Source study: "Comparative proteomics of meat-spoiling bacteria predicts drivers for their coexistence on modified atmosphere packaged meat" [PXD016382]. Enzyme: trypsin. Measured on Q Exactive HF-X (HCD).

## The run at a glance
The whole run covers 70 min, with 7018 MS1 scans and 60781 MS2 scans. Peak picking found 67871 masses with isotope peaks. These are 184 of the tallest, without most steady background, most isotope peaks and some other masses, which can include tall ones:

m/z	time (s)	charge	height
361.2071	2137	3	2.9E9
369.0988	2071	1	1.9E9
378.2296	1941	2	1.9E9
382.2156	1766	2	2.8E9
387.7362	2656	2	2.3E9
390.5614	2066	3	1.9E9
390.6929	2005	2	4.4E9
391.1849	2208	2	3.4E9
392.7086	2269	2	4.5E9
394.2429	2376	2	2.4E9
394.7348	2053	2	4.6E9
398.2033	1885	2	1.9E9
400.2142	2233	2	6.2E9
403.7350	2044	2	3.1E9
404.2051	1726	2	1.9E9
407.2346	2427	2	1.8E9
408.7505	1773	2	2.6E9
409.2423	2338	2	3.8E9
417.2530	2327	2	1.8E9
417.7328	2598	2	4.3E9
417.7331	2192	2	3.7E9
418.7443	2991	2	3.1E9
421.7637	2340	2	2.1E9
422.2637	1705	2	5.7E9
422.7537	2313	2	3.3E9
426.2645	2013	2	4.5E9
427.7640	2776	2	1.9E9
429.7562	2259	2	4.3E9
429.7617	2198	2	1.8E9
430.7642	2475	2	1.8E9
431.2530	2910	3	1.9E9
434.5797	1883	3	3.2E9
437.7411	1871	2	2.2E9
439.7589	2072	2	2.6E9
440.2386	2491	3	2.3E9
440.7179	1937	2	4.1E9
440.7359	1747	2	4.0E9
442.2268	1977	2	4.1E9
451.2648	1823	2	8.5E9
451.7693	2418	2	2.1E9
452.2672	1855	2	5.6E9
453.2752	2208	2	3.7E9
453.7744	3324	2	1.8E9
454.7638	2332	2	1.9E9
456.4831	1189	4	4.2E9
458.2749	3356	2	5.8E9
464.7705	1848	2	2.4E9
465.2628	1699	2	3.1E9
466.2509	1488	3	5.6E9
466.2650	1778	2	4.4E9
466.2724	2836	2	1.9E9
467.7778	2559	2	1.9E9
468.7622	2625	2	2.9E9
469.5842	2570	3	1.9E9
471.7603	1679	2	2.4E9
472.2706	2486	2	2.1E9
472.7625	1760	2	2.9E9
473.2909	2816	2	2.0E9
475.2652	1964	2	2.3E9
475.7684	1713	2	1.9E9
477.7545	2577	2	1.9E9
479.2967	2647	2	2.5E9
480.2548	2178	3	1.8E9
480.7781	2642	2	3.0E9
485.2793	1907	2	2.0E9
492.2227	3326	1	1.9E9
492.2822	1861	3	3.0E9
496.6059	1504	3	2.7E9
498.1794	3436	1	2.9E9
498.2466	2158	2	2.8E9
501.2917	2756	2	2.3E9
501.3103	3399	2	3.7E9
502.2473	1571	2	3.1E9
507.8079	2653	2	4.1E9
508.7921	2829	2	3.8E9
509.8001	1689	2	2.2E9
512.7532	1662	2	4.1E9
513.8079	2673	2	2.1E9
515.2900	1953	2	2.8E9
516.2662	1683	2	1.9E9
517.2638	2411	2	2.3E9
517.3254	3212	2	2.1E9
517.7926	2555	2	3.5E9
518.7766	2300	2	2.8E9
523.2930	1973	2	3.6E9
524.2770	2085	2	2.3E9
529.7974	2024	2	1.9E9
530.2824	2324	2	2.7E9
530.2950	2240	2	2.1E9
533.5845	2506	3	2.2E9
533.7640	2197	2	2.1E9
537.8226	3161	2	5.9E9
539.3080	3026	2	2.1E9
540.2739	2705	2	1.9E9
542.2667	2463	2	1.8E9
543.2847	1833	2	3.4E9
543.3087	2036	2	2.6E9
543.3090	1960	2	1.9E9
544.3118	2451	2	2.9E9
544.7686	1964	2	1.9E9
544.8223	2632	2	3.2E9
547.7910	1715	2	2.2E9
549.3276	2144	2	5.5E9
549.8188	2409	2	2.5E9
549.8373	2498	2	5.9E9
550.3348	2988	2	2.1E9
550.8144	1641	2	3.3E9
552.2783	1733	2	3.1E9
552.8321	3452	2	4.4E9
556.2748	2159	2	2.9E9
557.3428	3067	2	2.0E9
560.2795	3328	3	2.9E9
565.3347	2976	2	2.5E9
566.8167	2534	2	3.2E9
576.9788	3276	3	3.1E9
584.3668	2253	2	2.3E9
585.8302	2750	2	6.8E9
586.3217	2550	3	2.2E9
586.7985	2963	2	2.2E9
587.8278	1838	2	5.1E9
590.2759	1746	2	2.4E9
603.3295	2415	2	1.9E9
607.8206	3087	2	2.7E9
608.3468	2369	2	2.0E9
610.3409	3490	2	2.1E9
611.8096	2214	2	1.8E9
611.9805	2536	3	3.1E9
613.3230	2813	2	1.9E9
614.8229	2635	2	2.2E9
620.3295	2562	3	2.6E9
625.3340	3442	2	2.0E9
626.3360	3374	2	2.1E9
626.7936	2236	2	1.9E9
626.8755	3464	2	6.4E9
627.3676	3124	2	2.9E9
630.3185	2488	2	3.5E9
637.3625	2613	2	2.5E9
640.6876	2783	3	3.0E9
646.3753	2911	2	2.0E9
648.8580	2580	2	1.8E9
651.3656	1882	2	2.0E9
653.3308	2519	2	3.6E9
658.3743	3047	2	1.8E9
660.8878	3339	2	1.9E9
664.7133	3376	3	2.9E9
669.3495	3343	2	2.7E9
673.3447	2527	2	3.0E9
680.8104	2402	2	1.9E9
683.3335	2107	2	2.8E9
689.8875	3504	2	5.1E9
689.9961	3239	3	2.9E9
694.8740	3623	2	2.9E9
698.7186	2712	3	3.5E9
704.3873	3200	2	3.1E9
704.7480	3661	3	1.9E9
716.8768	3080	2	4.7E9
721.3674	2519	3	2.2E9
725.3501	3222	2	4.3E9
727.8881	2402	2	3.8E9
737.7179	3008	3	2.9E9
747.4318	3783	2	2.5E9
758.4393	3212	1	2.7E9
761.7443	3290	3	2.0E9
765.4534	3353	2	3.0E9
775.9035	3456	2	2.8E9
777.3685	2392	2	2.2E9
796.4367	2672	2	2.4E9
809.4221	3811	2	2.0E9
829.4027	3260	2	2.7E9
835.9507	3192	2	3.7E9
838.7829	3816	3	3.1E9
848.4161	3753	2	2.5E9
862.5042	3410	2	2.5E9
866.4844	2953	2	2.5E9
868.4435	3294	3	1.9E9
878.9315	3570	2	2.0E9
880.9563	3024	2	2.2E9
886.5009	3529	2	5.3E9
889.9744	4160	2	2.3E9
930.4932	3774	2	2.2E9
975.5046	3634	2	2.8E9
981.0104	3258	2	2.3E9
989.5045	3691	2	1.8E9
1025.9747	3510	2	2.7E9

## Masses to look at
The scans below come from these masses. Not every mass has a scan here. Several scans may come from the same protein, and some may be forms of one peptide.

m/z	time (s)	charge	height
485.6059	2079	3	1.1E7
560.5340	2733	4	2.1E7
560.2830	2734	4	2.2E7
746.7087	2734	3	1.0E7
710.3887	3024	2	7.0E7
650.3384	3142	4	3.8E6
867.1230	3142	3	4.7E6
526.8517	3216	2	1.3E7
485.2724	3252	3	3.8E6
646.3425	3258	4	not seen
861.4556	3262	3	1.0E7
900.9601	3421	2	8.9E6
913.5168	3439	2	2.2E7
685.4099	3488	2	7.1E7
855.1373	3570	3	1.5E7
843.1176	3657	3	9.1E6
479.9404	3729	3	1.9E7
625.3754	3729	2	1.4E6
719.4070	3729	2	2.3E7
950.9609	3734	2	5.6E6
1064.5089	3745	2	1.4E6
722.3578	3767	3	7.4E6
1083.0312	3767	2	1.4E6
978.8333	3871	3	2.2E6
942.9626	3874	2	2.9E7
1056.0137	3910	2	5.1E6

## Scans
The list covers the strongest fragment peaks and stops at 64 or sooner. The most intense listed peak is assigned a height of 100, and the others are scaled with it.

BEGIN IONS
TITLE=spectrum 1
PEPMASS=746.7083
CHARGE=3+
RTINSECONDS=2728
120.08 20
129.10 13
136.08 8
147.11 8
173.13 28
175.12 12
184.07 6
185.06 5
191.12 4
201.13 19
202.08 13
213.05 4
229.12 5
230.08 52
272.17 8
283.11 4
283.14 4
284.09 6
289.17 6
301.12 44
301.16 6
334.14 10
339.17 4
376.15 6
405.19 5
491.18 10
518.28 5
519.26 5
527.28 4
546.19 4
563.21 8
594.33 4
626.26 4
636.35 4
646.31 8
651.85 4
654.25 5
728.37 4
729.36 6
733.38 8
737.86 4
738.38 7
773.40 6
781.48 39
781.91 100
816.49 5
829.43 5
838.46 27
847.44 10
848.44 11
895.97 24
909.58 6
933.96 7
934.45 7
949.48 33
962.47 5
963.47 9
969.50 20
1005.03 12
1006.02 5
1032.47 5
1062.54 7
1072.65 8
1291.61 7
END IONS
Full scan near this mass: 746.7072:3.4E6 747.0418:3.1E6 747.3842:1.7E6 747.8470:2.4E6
Sequence: NDAFDLPYDDYKPNVAKPR (confidence 0.99)
Explained peaks:
  175.12 y1
  272.17 y2
  781.48 y7
  909.58 y8
  1072.65 y9
  594.33 y10^2+
  651.85 y11^2+
  733.38 y12^2+
  781.91 y13^2+
  838.46 y14^2+
  895.97 y15^2+
  969.50 y16^2+
  1005.03 y17^2+
  1062.54 y18^2+
  230.08 b2
  301.12 b3
  563.21 b5
  773.40 y13-NH3^2+
  213.05 b2-NH3
  283.11 b3-H2O
  284.09 b3-NH3
  546.19 b5-NH3
  202.08 a2
  201.13 int(DL-CO)
  229.12 int(DL)
  334.14 int(DAF)
  376.15 int(PYD)
  491.18 int(PYDD)
  654.25 int(PYDDY)
  120.08 immonium F
  136.08 immonium Y

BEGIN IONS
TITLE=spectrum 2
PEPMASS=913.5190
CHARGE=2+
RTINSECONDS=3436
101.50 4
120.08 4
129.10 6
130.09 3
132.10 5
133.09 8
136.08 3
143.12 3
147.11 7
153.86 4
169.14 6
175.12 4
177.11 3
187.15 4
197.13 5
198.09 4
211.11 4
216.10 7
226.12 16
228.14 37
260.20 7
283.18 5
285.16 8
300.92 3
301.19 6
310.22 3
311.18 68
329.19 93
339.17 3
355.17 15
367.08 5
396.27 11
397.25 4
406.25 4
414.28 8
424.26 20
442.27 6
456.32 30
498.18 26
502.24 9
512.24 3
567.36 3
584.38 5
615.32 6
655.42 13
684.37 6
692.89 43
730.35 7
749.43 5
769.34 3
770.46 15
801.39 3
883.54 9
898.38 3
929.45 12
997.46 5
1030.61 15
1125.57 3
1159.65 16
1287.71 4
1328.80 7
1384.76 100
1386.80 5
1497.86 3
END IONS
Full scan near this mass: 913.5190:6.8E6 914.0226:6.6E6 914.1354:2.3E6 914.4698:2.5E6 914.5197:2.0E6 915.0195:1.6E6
Sequence: INTLPQEFIDAQPVLK (confidence 0.99)
Explained peaks:
  147.11 y1
  260.20 y2
  456.32 y4
  584.38 y5
  655.42 y6
  770.46 y7
  883.54 y8
  1030.61 y9
  1159.65 y10
  1287.71 y11
  1384.76 y12
  692.89 y12^2+
  1497.86 y13
  749.43 y13^2+
  228.14 b2
  329.19 b3
  442.27 b4
  129.10 y1-H2O
  130.09 y1-NH3
  567.36 y5-NH3
  684.37 y12-NH3^2+
  211.11 b2-NH3
  311.18 b3-H2O
  424.26 b4-H2O
  301.19 a3
  414.28 a4
  169.14 int(PV-CO)
  197.13 int(PV)
  198.09 int(NT-H2O)
  216.10 int(NT)
  226.12 int(PQ)
  310.22 int(PVL)
  355.17 int(PQE)
  502.24 int(PQEF)
  615.32 int(PQEFI)
  730.35 int(PQEFID)
  120.08 immonium F

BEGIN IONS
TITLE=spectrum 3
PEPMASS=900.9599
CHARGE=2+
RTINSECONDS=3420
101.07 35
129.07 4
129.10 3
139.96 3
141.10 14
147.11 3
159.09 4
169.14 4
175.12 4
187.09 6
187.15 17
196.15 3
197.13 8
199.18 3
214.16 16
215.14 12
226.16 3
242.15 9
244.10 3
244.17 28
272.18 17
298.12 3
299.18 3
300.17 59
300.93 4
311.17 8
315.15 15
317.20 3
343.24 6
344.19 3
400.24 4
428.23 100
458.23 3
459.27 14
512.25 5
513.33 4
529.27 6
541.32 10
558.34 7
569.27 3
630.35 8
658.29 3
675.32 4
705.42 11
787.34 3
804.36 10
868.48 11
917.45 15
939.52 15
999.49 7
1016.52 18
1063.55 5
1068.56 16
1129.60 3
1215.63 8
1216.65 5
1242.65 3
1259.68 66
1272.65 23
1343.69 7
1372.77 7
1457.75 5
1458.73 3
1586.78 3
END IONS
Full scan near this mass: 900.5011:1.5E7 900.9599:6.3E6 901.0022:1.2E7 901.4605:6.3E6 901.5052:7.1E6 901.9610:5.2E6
Sequence: TLENAGFEAYFVGGAVR (confidence 0.99)
Explained peaks:
  175.12 y1
  459.27 y5
  558.34 y6
  705.42 y7
  868.48 y8
  939.52 y9
  1068.56 y10
  1215.63 y11
  1272.65 y12
  1343.69 y13
  1457.75 y14
  1586.78 y15
  215.14 b2
  344.19 b3
  458.23 b4
  529.27 b5
  197.13 b2-H2O
  512.25 b5-NH3
  569.27 b6-NH3
  187.15 a2

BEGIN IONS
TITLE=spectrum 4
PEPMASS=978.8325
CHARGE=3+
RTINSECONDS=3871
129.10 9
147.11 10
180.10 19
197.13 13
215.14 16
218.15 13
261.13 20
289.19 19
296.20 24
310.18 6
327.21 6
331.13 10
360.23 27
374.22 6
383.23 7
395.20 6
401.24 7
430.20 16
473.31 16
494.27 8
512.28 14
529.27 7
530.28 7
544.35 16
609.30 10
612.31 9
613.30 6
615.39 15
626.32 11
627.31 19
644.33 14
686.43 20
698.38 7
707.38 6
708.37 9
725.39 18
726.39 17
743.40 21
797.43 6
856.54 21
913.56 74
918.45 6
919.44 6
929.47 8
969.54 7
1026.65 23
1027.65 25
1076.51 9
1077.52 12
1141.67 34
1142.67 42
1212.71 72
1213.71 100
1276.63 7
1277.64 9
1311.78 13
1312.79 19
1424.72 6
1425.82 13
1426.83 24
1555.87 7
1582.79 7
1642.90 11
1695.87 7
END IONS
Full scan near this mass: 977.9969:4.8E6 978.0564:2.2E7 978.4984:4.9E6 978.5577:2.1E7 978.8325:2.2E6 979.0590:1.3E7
Sequence: no peptide assigned

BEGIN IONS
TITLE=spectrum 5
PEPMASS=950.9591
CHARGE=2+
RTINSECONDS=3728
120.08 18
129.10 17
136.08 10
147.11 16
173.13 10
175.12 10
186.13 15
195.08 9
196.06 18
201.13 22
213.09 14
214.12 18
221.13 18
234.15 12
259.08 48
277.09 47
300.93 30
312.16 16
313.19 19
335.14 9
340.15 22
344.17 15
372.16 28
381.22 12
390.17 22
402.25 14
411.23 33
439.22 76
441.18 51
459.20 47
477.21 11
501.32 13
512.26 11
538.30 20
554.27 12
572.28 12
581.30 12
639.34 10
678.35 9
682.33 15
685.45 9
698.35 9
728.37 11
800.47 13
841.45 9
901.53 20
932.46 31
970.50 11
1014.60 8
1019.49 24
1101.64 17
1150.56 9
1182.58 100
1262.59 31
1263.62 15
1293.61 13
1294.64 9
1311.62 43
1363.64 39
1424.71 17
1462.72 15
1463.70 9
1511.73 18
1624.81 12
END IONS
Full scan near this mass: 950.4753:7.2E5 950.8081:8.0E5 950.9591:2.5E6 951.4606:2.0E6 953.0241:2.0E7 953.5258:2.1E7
Sequence: EM(+15.99)LSIEPDELFADTFK (confidence 0.99)
Explained peaks:
  147.11 y1
  581.30 y5
  728.37 y6
  841.45 y7
  970.50 y8
  1182.58 y10
  1311.62 y11
  1424.71 y12
  1511.73 y13
  1624.81 y14
  277.09 b2
  390.17 b3
  477.21 b4
  129.10 y1-H2O
  1293.61 y11-H2O
  213.09 b2-CH4SO
  259.08 b2-H2O
  372.16 b3-H2O
  459.20 b4-H2O
  572.28 b5-H2O
  120.08 immonium F

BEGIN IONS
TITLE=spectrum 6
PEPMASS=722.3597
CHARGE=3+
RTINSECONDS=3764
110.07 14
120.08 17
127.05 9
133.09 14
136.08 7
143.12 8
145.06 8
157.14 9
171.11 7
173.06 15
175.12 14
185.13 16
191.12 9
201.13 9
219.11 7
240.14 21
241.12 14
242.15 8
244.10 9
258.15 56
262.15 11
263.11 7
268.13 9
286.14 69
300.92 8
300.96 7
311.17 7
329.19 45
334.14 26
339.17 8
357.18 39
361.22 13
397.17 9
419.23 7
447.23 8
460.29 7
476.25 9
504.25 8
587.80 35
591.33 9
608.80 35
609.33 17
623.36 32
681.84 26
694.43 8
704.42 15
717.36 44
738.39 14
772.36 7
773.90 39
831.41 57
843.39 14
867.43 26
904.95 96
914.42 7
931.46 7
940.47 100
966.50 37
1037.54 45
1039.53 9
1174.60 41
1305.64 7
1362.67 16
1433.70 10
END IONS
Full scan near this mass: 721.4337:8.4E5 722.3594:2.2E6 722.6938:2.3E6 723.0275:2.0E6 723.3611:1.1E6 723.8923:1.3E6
Sequence: N(+0.98)GIAFDIAGMHAVEDYVVSR (confidence 0.95)
Explained peaks:
  175.12 y1
  262.15 y2
  361.22 y3
  460.29 y4
  623.36 y5
  738.39 y6
  867.43 y7
  966.50 y8
  1037.54 y9
  1174.60 y10
  587.80 y10^2+
  1305.64 y11
  1362.67 y12
  681.84 y12^2+
  1433.70 y13
  717.36 y13^2+
  773.90 y14^2+
  831.41 y15^2+
  904.95 y16^2+
  940.47 y17^2+
  173.06 b2
  286.14 b3
  357.18 b4
  504.25 b5
  931.46 y17-H2O^2+
  268.13 b3-H2O
  339.17 b4-H2O
  145.06 a2
  258.15 a3
  329.19 a4
  476.25 a5
  143.12 int(GI-CO)
  157.14 int(IA-CO)
  171.11 int(GI)
  185.13 int(IA)
  191.12 int(AF-CO)
  219.11 int(AF)
  242.15 int(GIA)
  263.11 int(FD)
  334.14 int(AFD)
  397.17 int(AGMH)
  447.23 int(IAFD)
  110.07 immonium H
  120.08 immonium F
  136.08 immonium Y

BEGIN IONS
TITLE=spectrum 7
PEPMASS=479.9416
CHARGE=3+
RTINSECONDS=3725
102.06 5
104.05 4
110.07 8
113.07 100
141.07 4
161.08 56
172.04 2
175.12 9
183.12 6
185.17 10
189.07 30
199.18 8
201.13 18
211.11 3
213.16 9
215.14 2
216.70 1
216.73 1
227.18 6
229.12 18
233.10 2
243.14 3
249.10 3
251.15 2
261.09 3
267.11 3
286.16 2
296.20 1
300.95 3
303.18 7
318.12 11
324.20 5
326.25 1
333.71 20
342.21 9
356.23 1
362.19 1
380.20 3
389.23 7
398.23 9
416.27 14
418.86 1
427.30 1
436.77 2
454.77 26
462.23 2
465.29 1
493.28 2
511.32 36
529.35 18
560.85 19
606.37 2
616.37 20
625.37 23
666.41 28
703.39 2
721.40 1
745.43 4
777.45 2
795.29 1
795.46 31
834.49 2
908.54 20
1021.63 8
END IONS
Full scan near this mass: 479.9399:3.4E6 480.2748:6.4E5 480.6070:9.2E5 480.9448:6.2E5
Sequence: GMEVLLEHLLQR (confidence 0.99)
Explained peaks:
  175.12 y1
  303.18 y2
  416.27 y3
  529.35 y4
  666.41 y5
  333.71 y5^2+
  795.46 y6
  398.23 y6^2+
  908.54 y7
  454.77 y7^2+
  1021.63 y8
  511.32 y8^2+
  560.85 y9^2+
  625.37 y10^2+
  189.07 b2
  318.12 b3
  286.16 y2-NH3
  777.45 y6-H2O
  389.23 y6-H2O^2+
  616.37 y10-H2O^2+
  161.08 a2
  185.17 int(VL-CO)
  199.18 int(LL-CO)
  201.13 int(EV-CO)
  211.11 int(EV-H2O)
  213.16 int(VL)
  215.14 int(LE-CO)
  227.18 int(LL)
  229.12 int(EV)
  233.10 int(ME-CO)
  243.14 int(LE)
  249.10 int(EH-H2O)
  251.15 int(HL)
  261.09 int(ME)
  267.11 int(EH)
  324.20 int(EVL-H2O)
  326.25 int(VLL)
  342.21 int(EVL)
  356.23 int(LLE)
  362.19 int(LEH-H2O)
  380.20 int(LEH)
  493.28 int(LLEH)
  102.06 immonium E
  104.05 immonium M
  110.07 immonium H

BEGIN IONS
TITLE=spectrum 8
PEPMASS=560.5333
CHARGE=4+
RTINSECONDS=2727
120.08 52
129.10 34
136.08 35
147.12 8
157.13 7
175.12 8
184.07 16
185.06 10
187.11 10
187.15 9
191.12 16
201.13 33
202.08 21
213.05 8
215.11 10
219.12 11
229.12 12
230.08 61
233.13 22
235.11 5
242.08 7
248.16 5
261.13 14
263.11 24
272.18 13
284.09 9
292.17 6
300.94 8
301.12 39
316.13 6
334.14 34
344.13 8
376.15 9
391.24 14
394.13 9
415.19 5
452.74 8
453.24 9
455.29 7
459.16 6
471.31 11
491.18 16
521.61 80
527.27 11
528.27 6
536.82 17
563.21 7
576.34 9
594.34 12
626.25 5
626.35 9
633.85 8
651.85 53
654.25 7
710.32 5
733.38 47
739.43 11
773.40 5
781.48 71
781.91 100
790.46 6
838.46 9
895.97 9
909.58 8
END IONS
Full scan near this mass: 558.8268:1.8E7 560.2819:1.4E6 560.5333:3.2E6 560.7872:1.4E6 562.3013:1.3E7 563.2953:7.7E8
Sequence: NDAFDLPYDDYKPNVAKPR isolated at M+1 (confidence 0.99)
Explained peaks:
  175.12 y1
  272.18 y2
  471.31 y4
  781.48 y7
  391.24 y7^2+
  909.58 y8
  455.29 y8^2+
  536.82 y9^2+
  594.34 y10^2+
  651.85 y11^2+
  733.38 y12^2+
  781.91 y13^2+
  521.61 y13^3+
  838.46 y14^2+
  895.97 y15^2+
  230.08 b2
  301.12 b3
  563.21 b5
  773.40 y13-NH3^2+
  213.05 b2-NH3
  284.09 b3-NH3
  202.08 a2
  191.12 int(AF-CO)
  201.13 int(DL-CO)
  219.12 int(AF)
  229.12 int(DL)
  233.13 int(PY-CO)
  235.11 int(FD-CO)
  261.13 int(PY)
  263.11 int(FD)
  292.17 int(YK)
  334.14 int(DAF)
  394.13 int(YDD)
  491.18 int(PYDD)
  654.25 int(PYDDY)
  120.08 immonium F
  136.08 immonium Y

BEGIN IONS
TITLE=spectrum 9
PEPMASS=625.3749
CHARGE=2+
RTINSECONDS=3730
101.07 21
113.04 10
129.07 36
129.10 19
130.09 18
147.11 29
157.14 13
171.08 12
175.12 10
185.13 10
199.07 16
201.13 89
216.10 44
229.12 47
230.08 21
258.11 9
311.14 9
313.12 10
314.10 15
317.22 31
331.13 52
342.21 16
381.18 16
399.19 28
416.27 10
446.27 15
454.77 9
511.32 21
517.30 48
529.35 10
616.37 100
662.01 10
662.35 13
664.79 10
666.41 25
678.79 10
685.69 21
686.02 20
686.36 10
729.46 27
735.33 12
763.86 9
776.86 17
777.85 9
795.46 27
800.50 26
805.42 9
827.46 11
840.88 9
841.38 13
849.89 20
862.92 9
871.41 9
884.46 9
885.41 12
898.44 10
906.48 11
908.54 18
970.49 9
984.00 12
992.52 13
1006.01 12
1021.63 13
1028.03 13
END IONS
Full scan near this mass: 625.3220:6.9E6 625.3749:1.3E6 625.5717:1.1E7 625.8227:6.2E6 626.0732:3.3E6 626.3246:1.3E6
Compared with scan 7, the neutral mass is about 188.07 Da lighter. The two peak together, so the shorter may have broken off the longer in the ion source. The peaks in common include that scan's y3, y4, y5, y6, y7, y7^2+, y8 and y8^2+.
Sequence: EVLLEHLLQR (confidence 0.98)
Explained peaks:
  175.12 y1
  416.27 y3
  529.35 y4
  666.41 y5
  795.46 y6
  908.54 y7
  454.77 y7^2+
  1021.63 y8
  511.32 y8^2+
  229.12 b2
  342.21 b3
  446.27 y7-NH3^2+
  201.13 a2
  616.37 parent-H2O^2+
  101.07 immonium Q

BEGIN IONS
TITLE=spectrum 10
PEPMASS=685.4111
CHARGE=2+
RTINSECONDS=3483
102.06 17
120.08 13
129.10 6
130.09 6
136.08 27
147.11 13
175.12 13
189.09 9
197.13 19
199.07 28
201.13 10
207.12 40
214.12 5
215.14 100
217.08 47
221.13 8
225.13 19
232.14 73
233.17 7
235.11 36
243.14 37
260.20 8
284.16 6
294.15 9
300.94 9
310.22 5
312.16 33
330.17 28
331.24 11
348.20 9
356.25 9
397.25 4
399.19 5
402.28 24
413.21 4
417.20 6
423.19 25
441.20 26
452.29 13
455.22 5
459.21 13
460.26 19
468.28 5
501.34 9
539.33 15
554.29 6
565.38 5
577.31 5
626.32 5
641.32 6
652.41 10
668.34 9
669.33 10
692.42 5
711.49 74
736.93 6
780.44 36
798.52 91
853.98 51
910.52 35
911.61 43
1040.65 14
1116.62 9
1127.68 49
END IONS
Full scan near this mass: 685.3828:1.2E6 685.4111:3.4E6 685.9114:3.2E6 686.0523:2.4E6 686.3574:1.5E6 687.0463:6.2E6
Sequence: ELSELSPLVAAIK (confidence 0.99)
Explained peaks:
  147.11 y1
  260.20 y2
  331.24 y3
  402.28 y4
  501.34 y5
  711.49 y7
  356.25 y7^2+
  798.52 y8
  911.61 y9
  1040.65 y10
  1127.68 y11
  243.14 b2
  330.17 b3
  459.21 b4
  129.10 y1-H2O
  130.09 y1-NH3
  225.13 b2-H2O
  312.16 b3-H2O
  441.20 b4-H2O
  554.29 b5-H2O
  641.32 b6-H2O
  102.06 a1
  215.14 a2
  189.09 int(SE-CO)
  199.07 int(SE-H2O)
  201.13 int(LS)
  217.08 int(SE)
  310.22 int(PLV)
  397.25 int(SPLV)
  417.20 int(SELS)
  452.29 int(PLVAA)
  565.38 int(PLVAAI)

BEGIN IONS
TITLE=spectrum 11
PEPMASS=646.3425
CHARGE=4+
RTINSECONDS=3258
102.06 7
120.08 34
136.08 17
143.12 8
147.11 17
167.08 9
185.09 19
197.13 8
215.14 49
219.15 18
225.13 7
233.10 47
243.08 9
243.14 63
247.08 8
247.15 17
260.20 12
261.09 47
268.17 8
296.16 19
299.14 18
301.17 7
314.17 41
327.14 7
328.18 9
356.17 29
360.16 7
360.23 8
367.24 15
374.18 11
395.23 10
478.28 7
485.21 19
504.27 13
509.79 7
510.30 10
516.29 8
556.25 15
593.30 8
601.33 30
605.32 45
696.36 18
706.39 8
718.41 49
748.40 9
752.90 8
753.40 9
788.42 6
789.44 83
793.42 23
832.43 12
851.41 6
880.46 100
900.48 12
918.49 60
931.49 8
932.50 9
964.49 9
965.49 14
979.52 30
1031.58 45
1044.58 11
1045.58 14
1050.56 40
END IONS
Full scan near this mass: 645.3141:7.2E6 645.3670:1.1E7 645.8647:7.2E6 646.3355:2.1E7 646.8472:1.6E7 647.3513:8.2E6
Sequence: DMLLNKPIHDVDIATSAFPEEVK (confidence 0.90)
Explained peaks:
  147.11 y1
  504.27 y4
  601.33 y5
  301.17 y5^2+
  748.40 y6
  247.08 b2
  360.16 b3
  696.36 b12^2+
  752.90 b13^2+
  788.42 b14^2+
  1044.58 b9-H2O
  102.06 immonium E
  120.08 immonium F
  753.40 b13^2+ iso1
  1045.58 b9-H2O iso1
Another precursor seems to contribute: ELAVSSLDSMIK/2 at m/z 646.85, with b2 243.14, y2 260.20, b3 314.17, y4 478.28, y5 593.30, y6 706.39, y7 793.42, y8 880.46, y9 979.52, y10 1050.56

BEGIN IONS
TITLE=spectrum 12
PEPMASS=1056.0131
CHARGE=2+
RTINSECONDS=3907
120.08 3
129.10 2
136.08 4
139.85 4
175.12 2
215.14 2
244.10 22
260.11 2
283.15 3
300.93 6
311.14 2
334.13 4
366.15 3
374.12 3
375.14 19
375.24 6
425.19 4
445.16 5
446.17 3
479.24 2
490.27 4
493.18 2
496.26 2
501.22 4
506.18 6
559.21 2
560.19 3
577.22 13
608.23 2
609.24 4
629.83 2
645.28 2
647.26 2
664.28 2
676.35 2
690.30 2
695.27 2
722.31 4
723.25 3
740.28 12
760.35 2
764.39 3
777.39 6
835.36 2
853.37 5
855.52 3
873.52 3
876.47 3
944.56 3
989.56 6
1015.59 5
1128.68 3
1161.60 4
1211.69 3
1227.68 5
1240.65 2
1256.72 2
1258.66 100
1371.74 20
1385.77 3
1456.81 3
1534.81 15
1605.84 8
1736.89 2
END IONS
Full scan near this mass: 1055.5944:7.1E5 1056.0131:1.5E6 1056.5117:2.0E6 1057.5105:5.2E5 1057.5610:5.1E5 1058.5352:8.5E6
Sequence: DQMMAYLPGDIVTWDLSR (confidence 0.99)
Explained peaks:
  175.12 y1
  375.24 y3
  490.27 y4
  676.35 y5
  777.39 y6
  876.47 y7
  989.56 y8
  1161.60 y10
  1258.66 y11
  629.83 y11^2+
  1371.74 y12
  1534.81 y13
  1605.84 y14
  1736.89 y15
  244.10 b2
  375.14 b3
  506.18 b4
  577.22 b5
  740.28 b6
  853.37 b7
  1240.65 y11-H2O
  559.21 b5-H2O
  560.19 b5-NH3
  723.25 b6-NH3
  835.36 b7-H2O
  260.11 int(QM)
  334.13 int(MMA)
  366.15 int(MAY)
  479.24 int(MAYL)
  136.08 immonium Y
Another precursor seems to contribute: GPWDEAAEQIAAGAVLEGTVK/2 at m/z 1056.55, with y9 873.52, y11 1015.59, y14 1385.77, y15 1456.81

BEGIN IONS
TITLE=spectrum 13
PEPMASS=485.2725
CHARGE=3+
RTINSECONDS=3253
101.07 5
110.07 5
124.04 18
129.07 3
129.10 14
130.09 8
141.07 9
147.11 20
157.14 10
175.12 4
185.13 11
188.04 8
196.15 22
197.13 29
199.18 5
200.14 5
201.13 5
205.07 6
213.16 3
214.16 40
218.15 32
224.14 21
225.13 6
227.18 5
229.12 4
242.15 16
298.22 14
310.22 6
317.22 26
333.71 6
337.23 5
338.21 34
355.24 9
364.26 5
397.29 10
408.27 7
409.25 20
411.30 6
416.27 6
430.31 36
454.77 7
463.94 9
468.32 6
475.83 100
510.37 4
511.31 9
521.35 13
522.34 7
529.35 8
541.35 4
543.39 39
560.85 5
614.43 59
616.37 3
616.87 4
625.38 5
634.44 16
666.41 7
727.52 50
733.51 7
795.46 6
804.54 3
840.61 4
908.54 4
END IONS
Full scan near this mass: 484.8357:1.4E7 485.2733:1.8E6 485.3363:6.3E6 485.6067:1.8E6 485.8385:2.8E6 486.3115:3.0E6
Against scan 7, this peptide measures about 15.99 Da heavier. Shared peaks include scan 7's y5, y5^2+, y6, y7, y7^2+, y8^2+, y9^2+ and y10^2+. Shifted by that mass: that scan's b2 to 205.07.
Sequence: GM(+15.99)EVLLEHLLQR (confidence 0.90)
Explained peaks:
  175.12 y1
  416.27 y3
  529.35 y4
  666.41 y5
  333.71 y5^2+
  795.46 y6
  908.54 y7
  454.77 y7^2+
  511.31 y8^2+
  560.85 y9^2+
  625.38 y10^2+
  205.07 b2
  616.37 y10-H2O^2+
  141.07 b2-CH4SO
  463.94 parent-CH4SO^3+
  101.07 immonium Q
  110.07 immonium H
  616.87 y10-H2O^2+ iso1
Another precursor seems to contribute: QLLAIIVAK/2 at m/z 484.84, with y1 147.11, y2 218.15, b2 242.15, y3 317.22, b3 355.24, y4 430.31, y5 543.39, y6 614.43, y7 727.52, y8 840.61

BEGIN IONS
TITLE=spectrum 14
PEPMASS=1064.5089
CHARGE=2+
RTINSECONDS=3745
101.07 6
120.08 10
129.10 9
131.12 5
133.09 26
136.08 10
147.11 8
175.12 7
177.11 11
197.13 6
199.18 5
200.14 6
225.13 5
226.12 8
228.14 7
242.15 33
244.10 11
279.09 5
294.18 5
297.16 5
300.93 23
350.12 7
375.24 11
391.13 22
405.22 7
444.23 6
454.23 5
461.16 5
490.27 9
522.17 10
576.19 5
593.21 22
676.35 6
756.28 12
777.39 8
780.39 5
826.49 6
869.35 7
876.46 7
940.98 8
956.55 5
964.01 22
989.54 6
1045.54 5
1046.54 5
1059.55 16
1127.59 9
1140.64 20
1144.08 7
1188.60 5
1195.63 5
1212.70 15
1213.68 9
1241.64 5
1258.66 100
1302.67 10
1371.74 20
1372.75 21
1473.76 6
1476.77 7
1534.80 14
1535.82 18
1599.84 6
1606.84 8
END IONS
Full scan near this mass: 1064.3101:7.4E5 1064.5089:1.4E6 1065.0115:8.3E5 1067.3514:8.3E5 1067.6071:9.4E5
Sequence: DQM(+15.99)MAYLPGDIVTWDLSR isolated at M+1 (confidence 0.95)
Explained peaks:
  175.12 y1
  375.24 y3
  490.27 y4
  676.35 y5
  777.39 y6
  876.46 y7
  989.54 y8
  1258.66 y11
  1371.74 y12
  1534.80 y13
  244.10 b2
  391.13 b3
  522.17 b4
  593.21 b5
  756.28 b6
  869.35 b7
  1241.64 y11-NH3
  576.19 b5-NH3
  279.09 int(M(+15.99)M)
  350.12 int(M(+15.99)MA)
  101.07 immonium Q
  136.08 immonium Y
  1372.75 y12 iso1

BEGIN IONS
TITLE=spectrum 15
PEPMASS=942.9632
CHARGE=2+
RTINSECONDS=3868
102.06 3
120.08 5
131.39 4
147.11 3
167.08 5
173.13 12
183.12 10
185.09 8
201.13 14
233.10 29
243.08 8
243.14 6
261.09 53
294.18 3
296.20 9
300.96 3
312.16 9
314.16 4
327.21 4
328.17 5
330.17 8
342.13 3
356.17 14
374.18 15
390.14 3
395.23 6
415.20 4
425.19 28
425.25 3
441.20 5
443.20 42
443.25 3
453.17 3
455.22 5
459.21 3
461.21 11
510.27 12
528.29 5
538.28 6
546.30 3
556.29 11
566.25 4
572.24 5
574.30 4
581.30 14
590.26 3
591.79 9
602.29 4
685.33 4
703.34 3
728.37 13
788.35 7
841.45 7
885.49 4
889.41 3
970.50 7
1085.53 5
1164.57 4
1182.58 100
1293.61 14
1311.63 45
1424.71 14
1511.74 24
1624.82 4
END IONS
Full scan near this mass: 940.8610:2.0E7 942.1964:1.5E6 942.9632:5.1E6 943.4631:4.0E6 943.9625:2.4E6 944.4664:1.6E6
Relative to scan 5, this peptide measures about 15.99 Da lighter. The peaks in common include that scan's y6, y7, y8, y10, y11, y12, y13 and y14. Moved by the same mass: that scan's b2 to 261.09, b3 to 374.18, b4 to 461.21.
Sequence: EMLSIEPDELFADTFK (confidence 0.99)
Explained peaks:
  147.11 y1
  294.18 y2
  395.23 y3
  510.27 y4
  581.30 y5
  728.37 y6
  841.45 y7
  970.50 y8
  1085.53 y9
  1182.58 y10
  591.79 y10^2+
  1311.63 y11
  1424.71 y12
  1511.74 y13
  1624.82 y14
  261.09 b2
  374.18 b3
  461.21 b4
  574.30 b5
  703.34 b6
  1164.57 y10-H2O
  1293.61 y11-H2O
  243.08 b2-H2O
  356.17 b3-H2O
  443.20 b4-H2O
  556.29 b5-H2O
  685.33 b6-H2O
  102.06 a1
  233.10 a2
  546.30 a5
  173.13 int(LS-CO)
  183.12 int(LS-H2O)
  201.13 int(LS)
  243.14 int(IE)
  312.16 int(SIE-H2O)
  330.17 int(SIE)
  342.13 int(EPD)
  443.25 int(LSIE)
  455.22 int(IEPD)
  602.29 int(PDELF)
  120.08 immonium F

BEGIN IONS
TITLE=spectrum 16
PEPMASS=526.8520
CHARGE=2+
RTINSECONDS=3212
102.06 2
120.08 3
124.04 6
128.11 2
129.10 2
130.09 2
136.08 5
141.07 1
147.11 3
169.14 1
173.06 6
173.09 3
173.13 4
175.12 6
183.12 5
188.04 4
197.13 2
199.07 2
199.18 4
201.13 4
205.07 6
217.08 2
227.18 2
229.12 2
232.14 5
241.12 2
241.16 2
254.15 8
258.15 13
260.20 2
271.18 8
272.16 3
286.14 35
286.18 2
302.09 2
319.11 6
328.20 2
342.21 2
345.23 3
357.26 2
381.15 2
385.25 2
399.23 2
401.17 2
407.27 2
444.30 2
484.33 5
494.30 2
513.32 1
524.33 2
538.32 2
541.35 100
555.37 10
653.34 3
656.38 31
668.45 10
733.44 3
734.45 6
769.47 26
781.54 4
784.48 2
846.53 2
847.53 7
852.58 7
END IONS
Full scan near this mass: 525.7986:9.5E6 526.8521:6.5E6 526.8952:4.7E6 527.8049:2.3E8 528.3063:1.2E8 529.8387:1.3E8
Sequence: VTALIAPLVR (confidence 0.99)
Explained peaks:
  175.12 y1
  484.33 y4
  555.37 y5
  668.45 y6
  781.54 y7
  852.58 y8
  201.13 b2
  272.16 b3
  385.25 b4
  183.12 b2-H2O
  254.15 b3-H2O
  173.13 a2
  357.26 a4
Another precursor seems to contribute: DGLLDPVIGR/2 at m/z 527.80, with b2 173.06, y2 232.14, b3 286.14, y3 345.23, b4 399.23, y4 444.30, y5 541.35, y6 656.38, y7 769.47

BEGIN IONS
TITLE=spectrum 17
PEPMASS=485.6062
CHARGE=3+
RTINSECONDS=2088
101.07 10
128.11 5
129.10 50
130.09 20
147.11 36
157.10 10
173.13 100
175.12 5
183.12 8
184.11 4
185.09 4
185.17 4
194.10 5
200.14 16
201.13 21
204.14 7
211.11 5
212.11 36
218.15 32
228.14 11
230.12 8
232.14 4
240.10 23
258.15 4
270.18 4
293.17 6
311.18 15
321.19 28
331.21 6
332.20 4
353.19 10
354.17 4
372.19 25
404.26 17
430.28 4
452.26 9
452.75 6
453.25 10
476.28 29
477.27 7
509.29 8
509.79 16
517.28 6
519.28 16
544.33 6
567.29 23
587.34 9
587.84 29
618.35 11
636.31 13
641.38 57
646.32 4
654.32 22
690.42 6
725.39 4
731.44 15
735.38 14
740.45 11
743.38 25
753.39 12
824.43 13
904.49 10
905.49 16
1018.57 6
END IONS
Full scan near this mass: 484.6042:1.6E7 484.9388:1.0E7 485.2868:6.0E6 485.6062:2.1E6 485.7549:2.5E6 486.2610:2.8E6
Sequence: not identified

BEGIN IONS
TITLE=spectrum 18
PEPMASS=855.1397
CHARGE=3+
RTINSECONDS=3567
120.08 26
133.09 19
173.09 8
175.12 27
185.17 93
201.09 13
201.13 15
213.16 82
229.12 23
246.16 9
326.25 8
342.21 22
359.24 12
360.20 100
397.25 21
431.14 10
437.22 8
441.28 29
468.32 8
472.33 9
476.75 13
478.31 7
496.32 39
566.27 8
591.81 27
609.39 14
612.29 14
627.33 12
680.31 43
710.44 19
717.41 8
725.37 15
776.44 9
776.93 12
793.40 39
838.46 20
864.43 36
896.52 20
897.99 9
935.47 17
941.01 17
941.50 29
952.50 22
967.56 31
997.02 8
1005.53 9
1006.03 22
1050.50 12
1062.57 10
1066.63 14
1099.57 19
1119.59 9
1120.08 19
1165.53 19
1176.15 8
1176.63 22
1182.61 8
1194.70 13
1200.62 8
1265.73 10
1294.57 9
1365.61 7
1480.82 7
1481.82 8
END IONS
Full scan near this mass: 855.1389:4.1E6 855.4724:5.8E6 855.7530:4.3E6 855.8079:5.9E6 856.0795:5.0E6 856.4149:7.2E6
Sequence: VILDLESNQANTAQVAWTHLLAR (confidence 0.99)
Explained peaks:
  175.12 y1
  246.16 y2
  359.24 y3
  472.33 y4
  609.39 y5
  710.44 y6
  896.52 y7
  967.56 y8
  1066.63 y9
  1194.70 y10
  1265.73 y11
  1480.82 y13
  776.44 y14^2+
  941.01 y17^2+
  1005.53 y18^2+
  1119.59 y20^2+
  213.16 b2
  326.25 b3
  441.28 b4
  997.02 y18-NH3^2+
  185.17 a2
  342.21 int(ILD)
  941.50 y17^2+ iso1
  1481.82 y13 iso1

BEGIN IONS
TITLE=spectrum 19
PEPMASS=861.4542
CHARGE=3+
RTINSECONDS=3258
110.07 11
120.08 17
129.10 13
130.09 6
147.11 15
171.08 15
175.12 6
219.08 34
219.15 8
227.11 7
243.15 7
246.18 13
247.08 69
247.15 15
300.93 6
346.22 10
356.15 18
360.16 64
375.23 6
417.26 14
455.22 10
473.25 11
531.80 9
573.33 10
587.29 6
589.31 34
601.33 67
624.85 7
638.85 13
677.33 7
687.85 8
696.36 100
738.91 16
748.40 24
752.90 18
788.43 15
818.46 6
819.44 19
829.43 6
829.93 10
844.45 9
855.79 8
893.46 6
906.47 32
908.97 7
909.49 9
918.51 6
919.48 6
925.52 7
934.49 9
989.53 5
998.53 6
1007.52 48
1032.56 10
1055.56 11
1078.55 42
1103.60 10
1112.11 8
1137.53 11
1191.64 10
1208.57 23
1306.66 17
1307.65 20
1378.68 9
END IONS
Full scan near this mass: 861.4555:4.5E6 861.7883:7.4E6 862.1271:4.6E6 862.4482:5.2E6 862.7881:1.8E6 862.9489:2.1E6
The same neutral mass as scan 11, at another charge and at about the same time. The peaks in common include that scan's b2, b3, b12^2+, b13^2+, b14^2+, y1, y5 and y6.
Sequence: DMLLNKPIHDVDIATSAFPEEVK (confidence 0.99)
Explained peaks:
  147.11 y1
  246.18 y2
  375.23 y3
  601.33 y5
  748.40 y6
  819.44 y7
  906.47 y8
  1007.52 y9
  1078.55 y10
  1191.64 y11
  1306.66 y12
  934.49 y17^2+
  998.53 y18^2+
  1055.56 y19^2+
  1112.11 y20^2+
  247.08 b2
  360.16 b3
  473.25 b4
  587.29 b5
  925.52 b8
  531.80 b9^2+
  589.31 b10^2+
  638.85 b11^2+
  696.36 b12^2+
  752.90 b13^2+
  788.43 b14^2+
  129.10 y1-H2O
  130.09 y1-NH3
  989.53 y18-H2O^2+
  687.85 b12-NH3^2+
  829.93 b15-H2O^2+
  908.97 b17-H2O^2+
  219.08 a2
  855.79 parent-NH3^3+
  227.11 int(PE)
  243.15 int(NK)
  356.15 int(PEE)
  455.22 int(PEEV)
  677.33 int(PIHDVD)
  110.07 immonium H
  120.08 immonium F
Another precursor seems to contribute: FVVAVADENYNVVER/2 at m/z 862.45, with y1 175.12, b2 247.15, b3 346.22, b4 417.26, y7 893.46, y9 1137.53, y10 1208.57, y12 1378.68

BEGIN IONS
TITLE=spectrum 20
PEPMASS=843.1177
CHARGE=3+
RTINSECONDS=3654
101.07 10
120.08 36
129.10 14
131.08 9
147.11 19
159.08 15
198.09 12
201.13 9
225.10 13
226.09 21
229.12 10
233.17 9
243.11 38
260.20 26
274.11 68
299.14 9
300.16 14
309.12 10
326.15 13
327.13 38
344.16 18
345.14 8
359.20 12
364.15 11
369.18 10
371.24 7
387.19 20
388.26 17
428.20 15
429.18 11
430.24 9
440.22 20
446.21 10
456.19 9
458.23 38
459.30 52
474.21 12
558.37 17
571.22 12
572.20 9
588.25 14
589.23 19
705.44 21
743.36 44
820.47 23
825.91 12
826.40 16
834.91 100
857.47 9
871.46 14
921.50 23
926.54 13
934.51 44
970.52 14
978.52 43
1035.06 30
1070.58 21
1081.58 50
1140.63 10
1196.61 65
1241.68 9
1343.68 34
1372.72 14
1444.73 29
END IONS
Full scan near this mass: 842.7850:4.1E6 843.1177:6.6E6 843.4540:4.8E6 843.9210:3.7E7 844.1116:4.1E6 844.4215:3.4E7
Sequence: SADLAINGADLIMTGLVKPGPEMGR isolated at M+1 (confidence 0.99)
Explained peaks:
  743.36 y7
  871.46 y8
  970.52 y9
  1140.63 y11
  1241.68 y12
  1372.72 y13
  857.47 y16^2+
  921.50 y18^2+
  978.52 y19^2+
  1035.06 y20^2+
  1070.58 y21^2+
  159.08 b2
  274.11 b3
  387.19 b4
  458.23 b5
  369.18 b4-H2O
  440.22 b5-H2O
  131.08 a2
  359.20 a4
  430.24 a5
  243.11 int(NGA)
  300.16 int(ADL)

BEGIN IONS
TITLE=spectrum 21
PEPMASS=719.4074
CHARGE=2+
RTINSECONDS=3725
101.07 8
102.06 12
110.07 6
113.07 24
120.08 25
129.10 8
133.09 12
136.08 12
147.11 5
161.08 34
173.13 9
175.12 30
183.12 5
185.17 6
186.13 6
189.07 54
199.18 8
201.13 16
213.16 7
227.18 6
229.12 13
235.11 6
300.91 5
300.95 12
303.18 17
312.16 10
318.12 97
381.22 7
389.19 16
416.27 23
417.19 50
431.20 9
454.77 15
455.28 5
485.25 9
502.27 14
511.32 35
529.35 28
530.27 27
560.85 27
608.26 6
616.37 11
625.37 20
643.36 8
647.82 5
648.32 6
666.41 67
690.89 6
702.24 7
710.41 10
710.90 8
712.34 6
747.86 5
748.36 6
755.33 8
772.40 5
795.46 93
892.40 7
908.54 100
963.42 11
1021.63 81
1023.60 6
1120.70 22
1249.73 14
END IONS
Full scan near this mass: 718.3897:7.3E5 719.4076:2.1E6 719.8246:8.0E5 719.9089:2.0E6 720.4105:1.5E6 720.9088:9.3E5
Same neutral mass as scan 7, in a different charge state and at about the same time. Recurring here: that scan's y5, y6, y7, y7^2+, y8, y8^2+, y9^2+ and y10^2+.
Sequence: GMEVLLEHLLQR (confidence 0.99)
Explained peaks:
  175.12 y1
  303.18 y2
  416.27 y3
  529.35 y4
  666.41 y5
  795.46 y6
  908.54 y7
  454.77 y7^2+
  1021.63 y8
  511.32 y8^2+
  1120.70 y9
  560.85 y9^2+
  1249.73 y10
  625.37 y10^2+
  690.89 y11^2+
  189.07 b2
  318.12 b3
  417.19 b4
  530.27 b5
  643.36 b6
  772.40 b7
  616.37 y10-H2O^2+
  161.08 a2
  389.19 a4
  502.27 a5
  185.17 int(VL-CO)
  199.18 int(LL-CO)
  201.13 int(EV-CO)
  213.16 int(VL)
  227.18 int(LL)
  229.12 int(EV)
  101.07 immonium Q
  102.06 immonium E
  110.07 immonium H

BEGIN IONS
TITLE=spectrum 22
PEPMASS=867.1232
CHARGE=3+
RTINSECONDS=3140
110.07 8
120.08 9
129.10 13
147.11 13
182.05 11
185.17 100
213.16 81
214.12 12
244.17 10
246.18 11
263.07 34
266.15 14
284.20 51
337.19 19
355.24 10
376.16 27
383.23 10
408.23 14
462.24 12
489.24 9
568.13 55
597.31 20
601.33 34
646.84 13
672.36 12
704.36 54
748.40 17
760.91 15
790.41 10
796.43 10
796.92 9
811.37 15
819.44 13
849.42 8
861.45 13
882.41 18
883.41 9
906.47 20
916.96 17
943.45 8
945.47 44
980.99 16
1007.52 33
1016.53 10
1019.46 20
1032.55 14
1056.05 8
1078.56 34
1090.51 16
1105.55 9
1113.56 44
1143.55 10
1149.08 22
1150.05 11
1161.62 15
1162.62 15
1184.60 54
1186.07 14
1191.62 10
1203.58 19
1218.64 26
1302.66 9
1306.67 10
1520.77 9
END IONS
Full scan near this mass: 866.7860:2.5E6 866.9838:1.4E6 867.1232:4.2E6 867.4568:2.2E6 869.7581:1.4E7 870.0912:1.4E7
Sequence: DM(+15.99)LLNKPIHDVDIATSAFPEEVK isolated at M+1 (confidence 0.99)
Explained peaks:
  147.11 y1
  246.18 y2
  601.33 y5
  748.40 y6
  819.44 y7
  906.47 y8
  1007.52 y9
  1078.56 y10
  1306.67 y12
  263.07 b2
  376.16 b3
  489.24 b4
  597.31 b10^2+
  646.84 b11^2+
  704.36 b12^2+
  760.91 b13^2+
  796.43 b14^2+
  129.10 y1-H2O
  110.07 immonium H
  120.08 immonium F

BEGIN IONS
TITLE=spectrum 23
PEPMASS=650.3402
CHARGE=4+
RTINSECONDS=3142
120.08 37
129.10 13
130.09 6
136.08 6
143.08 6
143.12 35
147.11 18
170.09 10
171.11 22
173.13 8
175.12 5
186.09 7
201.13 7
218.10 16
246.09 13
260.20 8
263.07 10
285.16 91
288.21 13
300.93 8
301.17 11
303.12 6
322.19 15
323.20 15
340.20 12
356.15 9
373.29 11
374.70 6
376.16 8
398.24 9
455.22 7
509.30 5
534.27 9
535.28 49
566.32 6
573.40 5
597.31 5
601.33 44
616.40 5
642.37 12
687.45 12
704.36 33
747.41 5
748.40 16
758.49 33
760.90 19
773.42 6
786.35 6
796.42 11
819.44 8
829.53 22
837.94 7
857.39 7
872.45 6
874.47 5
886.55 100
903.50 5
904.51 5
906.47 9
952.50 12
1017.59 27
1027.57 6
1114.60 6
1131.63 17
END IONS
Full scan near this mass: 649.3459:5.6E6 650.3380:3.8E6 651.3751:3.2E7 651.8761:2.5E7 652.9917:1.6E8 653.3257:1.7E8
Against scan 11, this peptide measures about 15.99 Da heavier. Recurring here: that scan's y1, y5, y5^2+ and y6. Shifted by that mass, divided by the ion's charge: scan 11's b2 to 263.07, b3 to 376.16, b12^2+ to 704.36, b13^2+ to 760.90, b14^2+ to 796.42.
Sequence: DM(+15.99)LLNKPIHDVDIATSAFPEEVK (confidence 0.99)
Explained peaks:
  147.11 y1
  601.33 y5
  301.17 y5^2+
  748.40 y6
  374.70 y6^2+
  819.44 y7
  906.47 y8
  263.07 b2
  376.16 b3
  597.31 b10^2+
  704.36 b12^2+
  760.90 b13^2+
  796.42 b14^2+
  129.10 y1-H2O
  130.09 y1-NH3
  837.94 b15-H2O^2+
  340.20 int(NKP)
  356.15 int(PEE)
  455.22 int(PEEV)
  120.08 immonium F

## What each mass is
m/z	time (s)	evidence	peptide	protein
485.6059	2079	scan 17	unlabelled	-
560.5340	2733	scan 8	NDAFDLPYDDYKPNVAKPR isolated at M+1	HD domain-containing protein (A0AB35G0I7)
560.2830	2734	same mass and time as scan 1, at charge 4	NDAFDLPYDDYKPNVAKPR	HD domain-containing protein (A0AB35G0I7)
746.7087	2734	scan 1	NDAFDLPYDDYKPNVAKPR	HD domain-containing protein (A0AB35G0I7)
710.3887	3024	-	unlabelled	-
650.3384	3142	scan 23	DM(+15.99)LLNKPIHDVDIATSAFPEEVK	cca
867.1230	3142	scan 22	DM(+15.99)LLNKPIHDVDIATSAFPEEVK isolated at M+1	cca
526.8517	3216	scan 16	VTALIAPLVR	cca
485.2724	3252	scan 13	GM(+15.99)EVLLEHLLQR	HD domain-containing protein (A0AB35G0I7)
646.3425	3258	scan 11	DMLLNKPIHDVDIATSAFPEEVK	cca
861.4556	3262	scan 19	DMLLNKPIHDVDIATSAFPEEVK	cca
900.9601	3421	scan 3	TLENAGFEAYFVGGAVR	cca
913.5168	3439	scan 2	INTLPQEFIDAQPVLK	cca
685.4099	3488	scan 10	ELSELSPLVAAIK	HD domain-containing protein (A0AB35G0I7)
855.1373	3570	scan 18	VILDLESNQANTAQVAWTHLLAR	cca
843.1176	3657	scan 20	SADLAINGADLIMTGLVKPGPEMGR isolated at M+1	cca
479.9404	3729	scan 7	GMEVLLEHLLQR	HD domain-containing protein (A0AB35G0I7)
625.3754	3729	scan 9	EVLLEHLLQR	HD domain-containing protein (A0AB35G0I7)
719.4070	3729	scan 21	GMEVLLEHLLQR	HD domain-containing protein (A0AB35G0I7)
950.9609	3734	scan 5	EM(+15.99)LSIEPDELFADTFK	HD domain-containing protein (A0AB35G0I7)
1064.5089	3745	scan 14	DQM(+15.99)MAYLPGDIVTWDLSR isolated at M+1	cca
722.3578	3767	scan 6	N(+0.98)GIAFDIAGMHAVEDYVVSR	HD domain-containing protein (A0AB35G0I7)
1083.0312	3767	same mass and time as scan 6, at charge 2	N(+0.98)GIAFDIAGMHAVEDYVVSR	HD domain-containing protein (A0AB35G0I7)
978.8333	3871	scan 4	unlabelled	-
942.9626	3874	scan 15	EMLSIEPDELFADTFK	HD domain-containing protein (A0AB35G0I7)
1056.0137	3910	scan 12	DQMMAYLPGDIVTWDLSR	cca

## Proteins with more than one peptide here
- Scans 1, 5, 6, 7, 8, 9, 10, 13, 15 and 21: 6 peptides of HD domain-containing protein (KII88_07120, A0AB35G0I7). These scans cover residues 211-230, 245-256, 360-378, 392-404 and 418-433 of its 451 residues.
- Scans 2, 3, 11, 12, 14, 16, 18, 19, 20, 22 and 23: 7 peptides of CCA-adding enzyme (cca, A0AB35G0R6). These scans cover residues 3-58, 223-263, 287-296 and 345-369 of its 403 residues.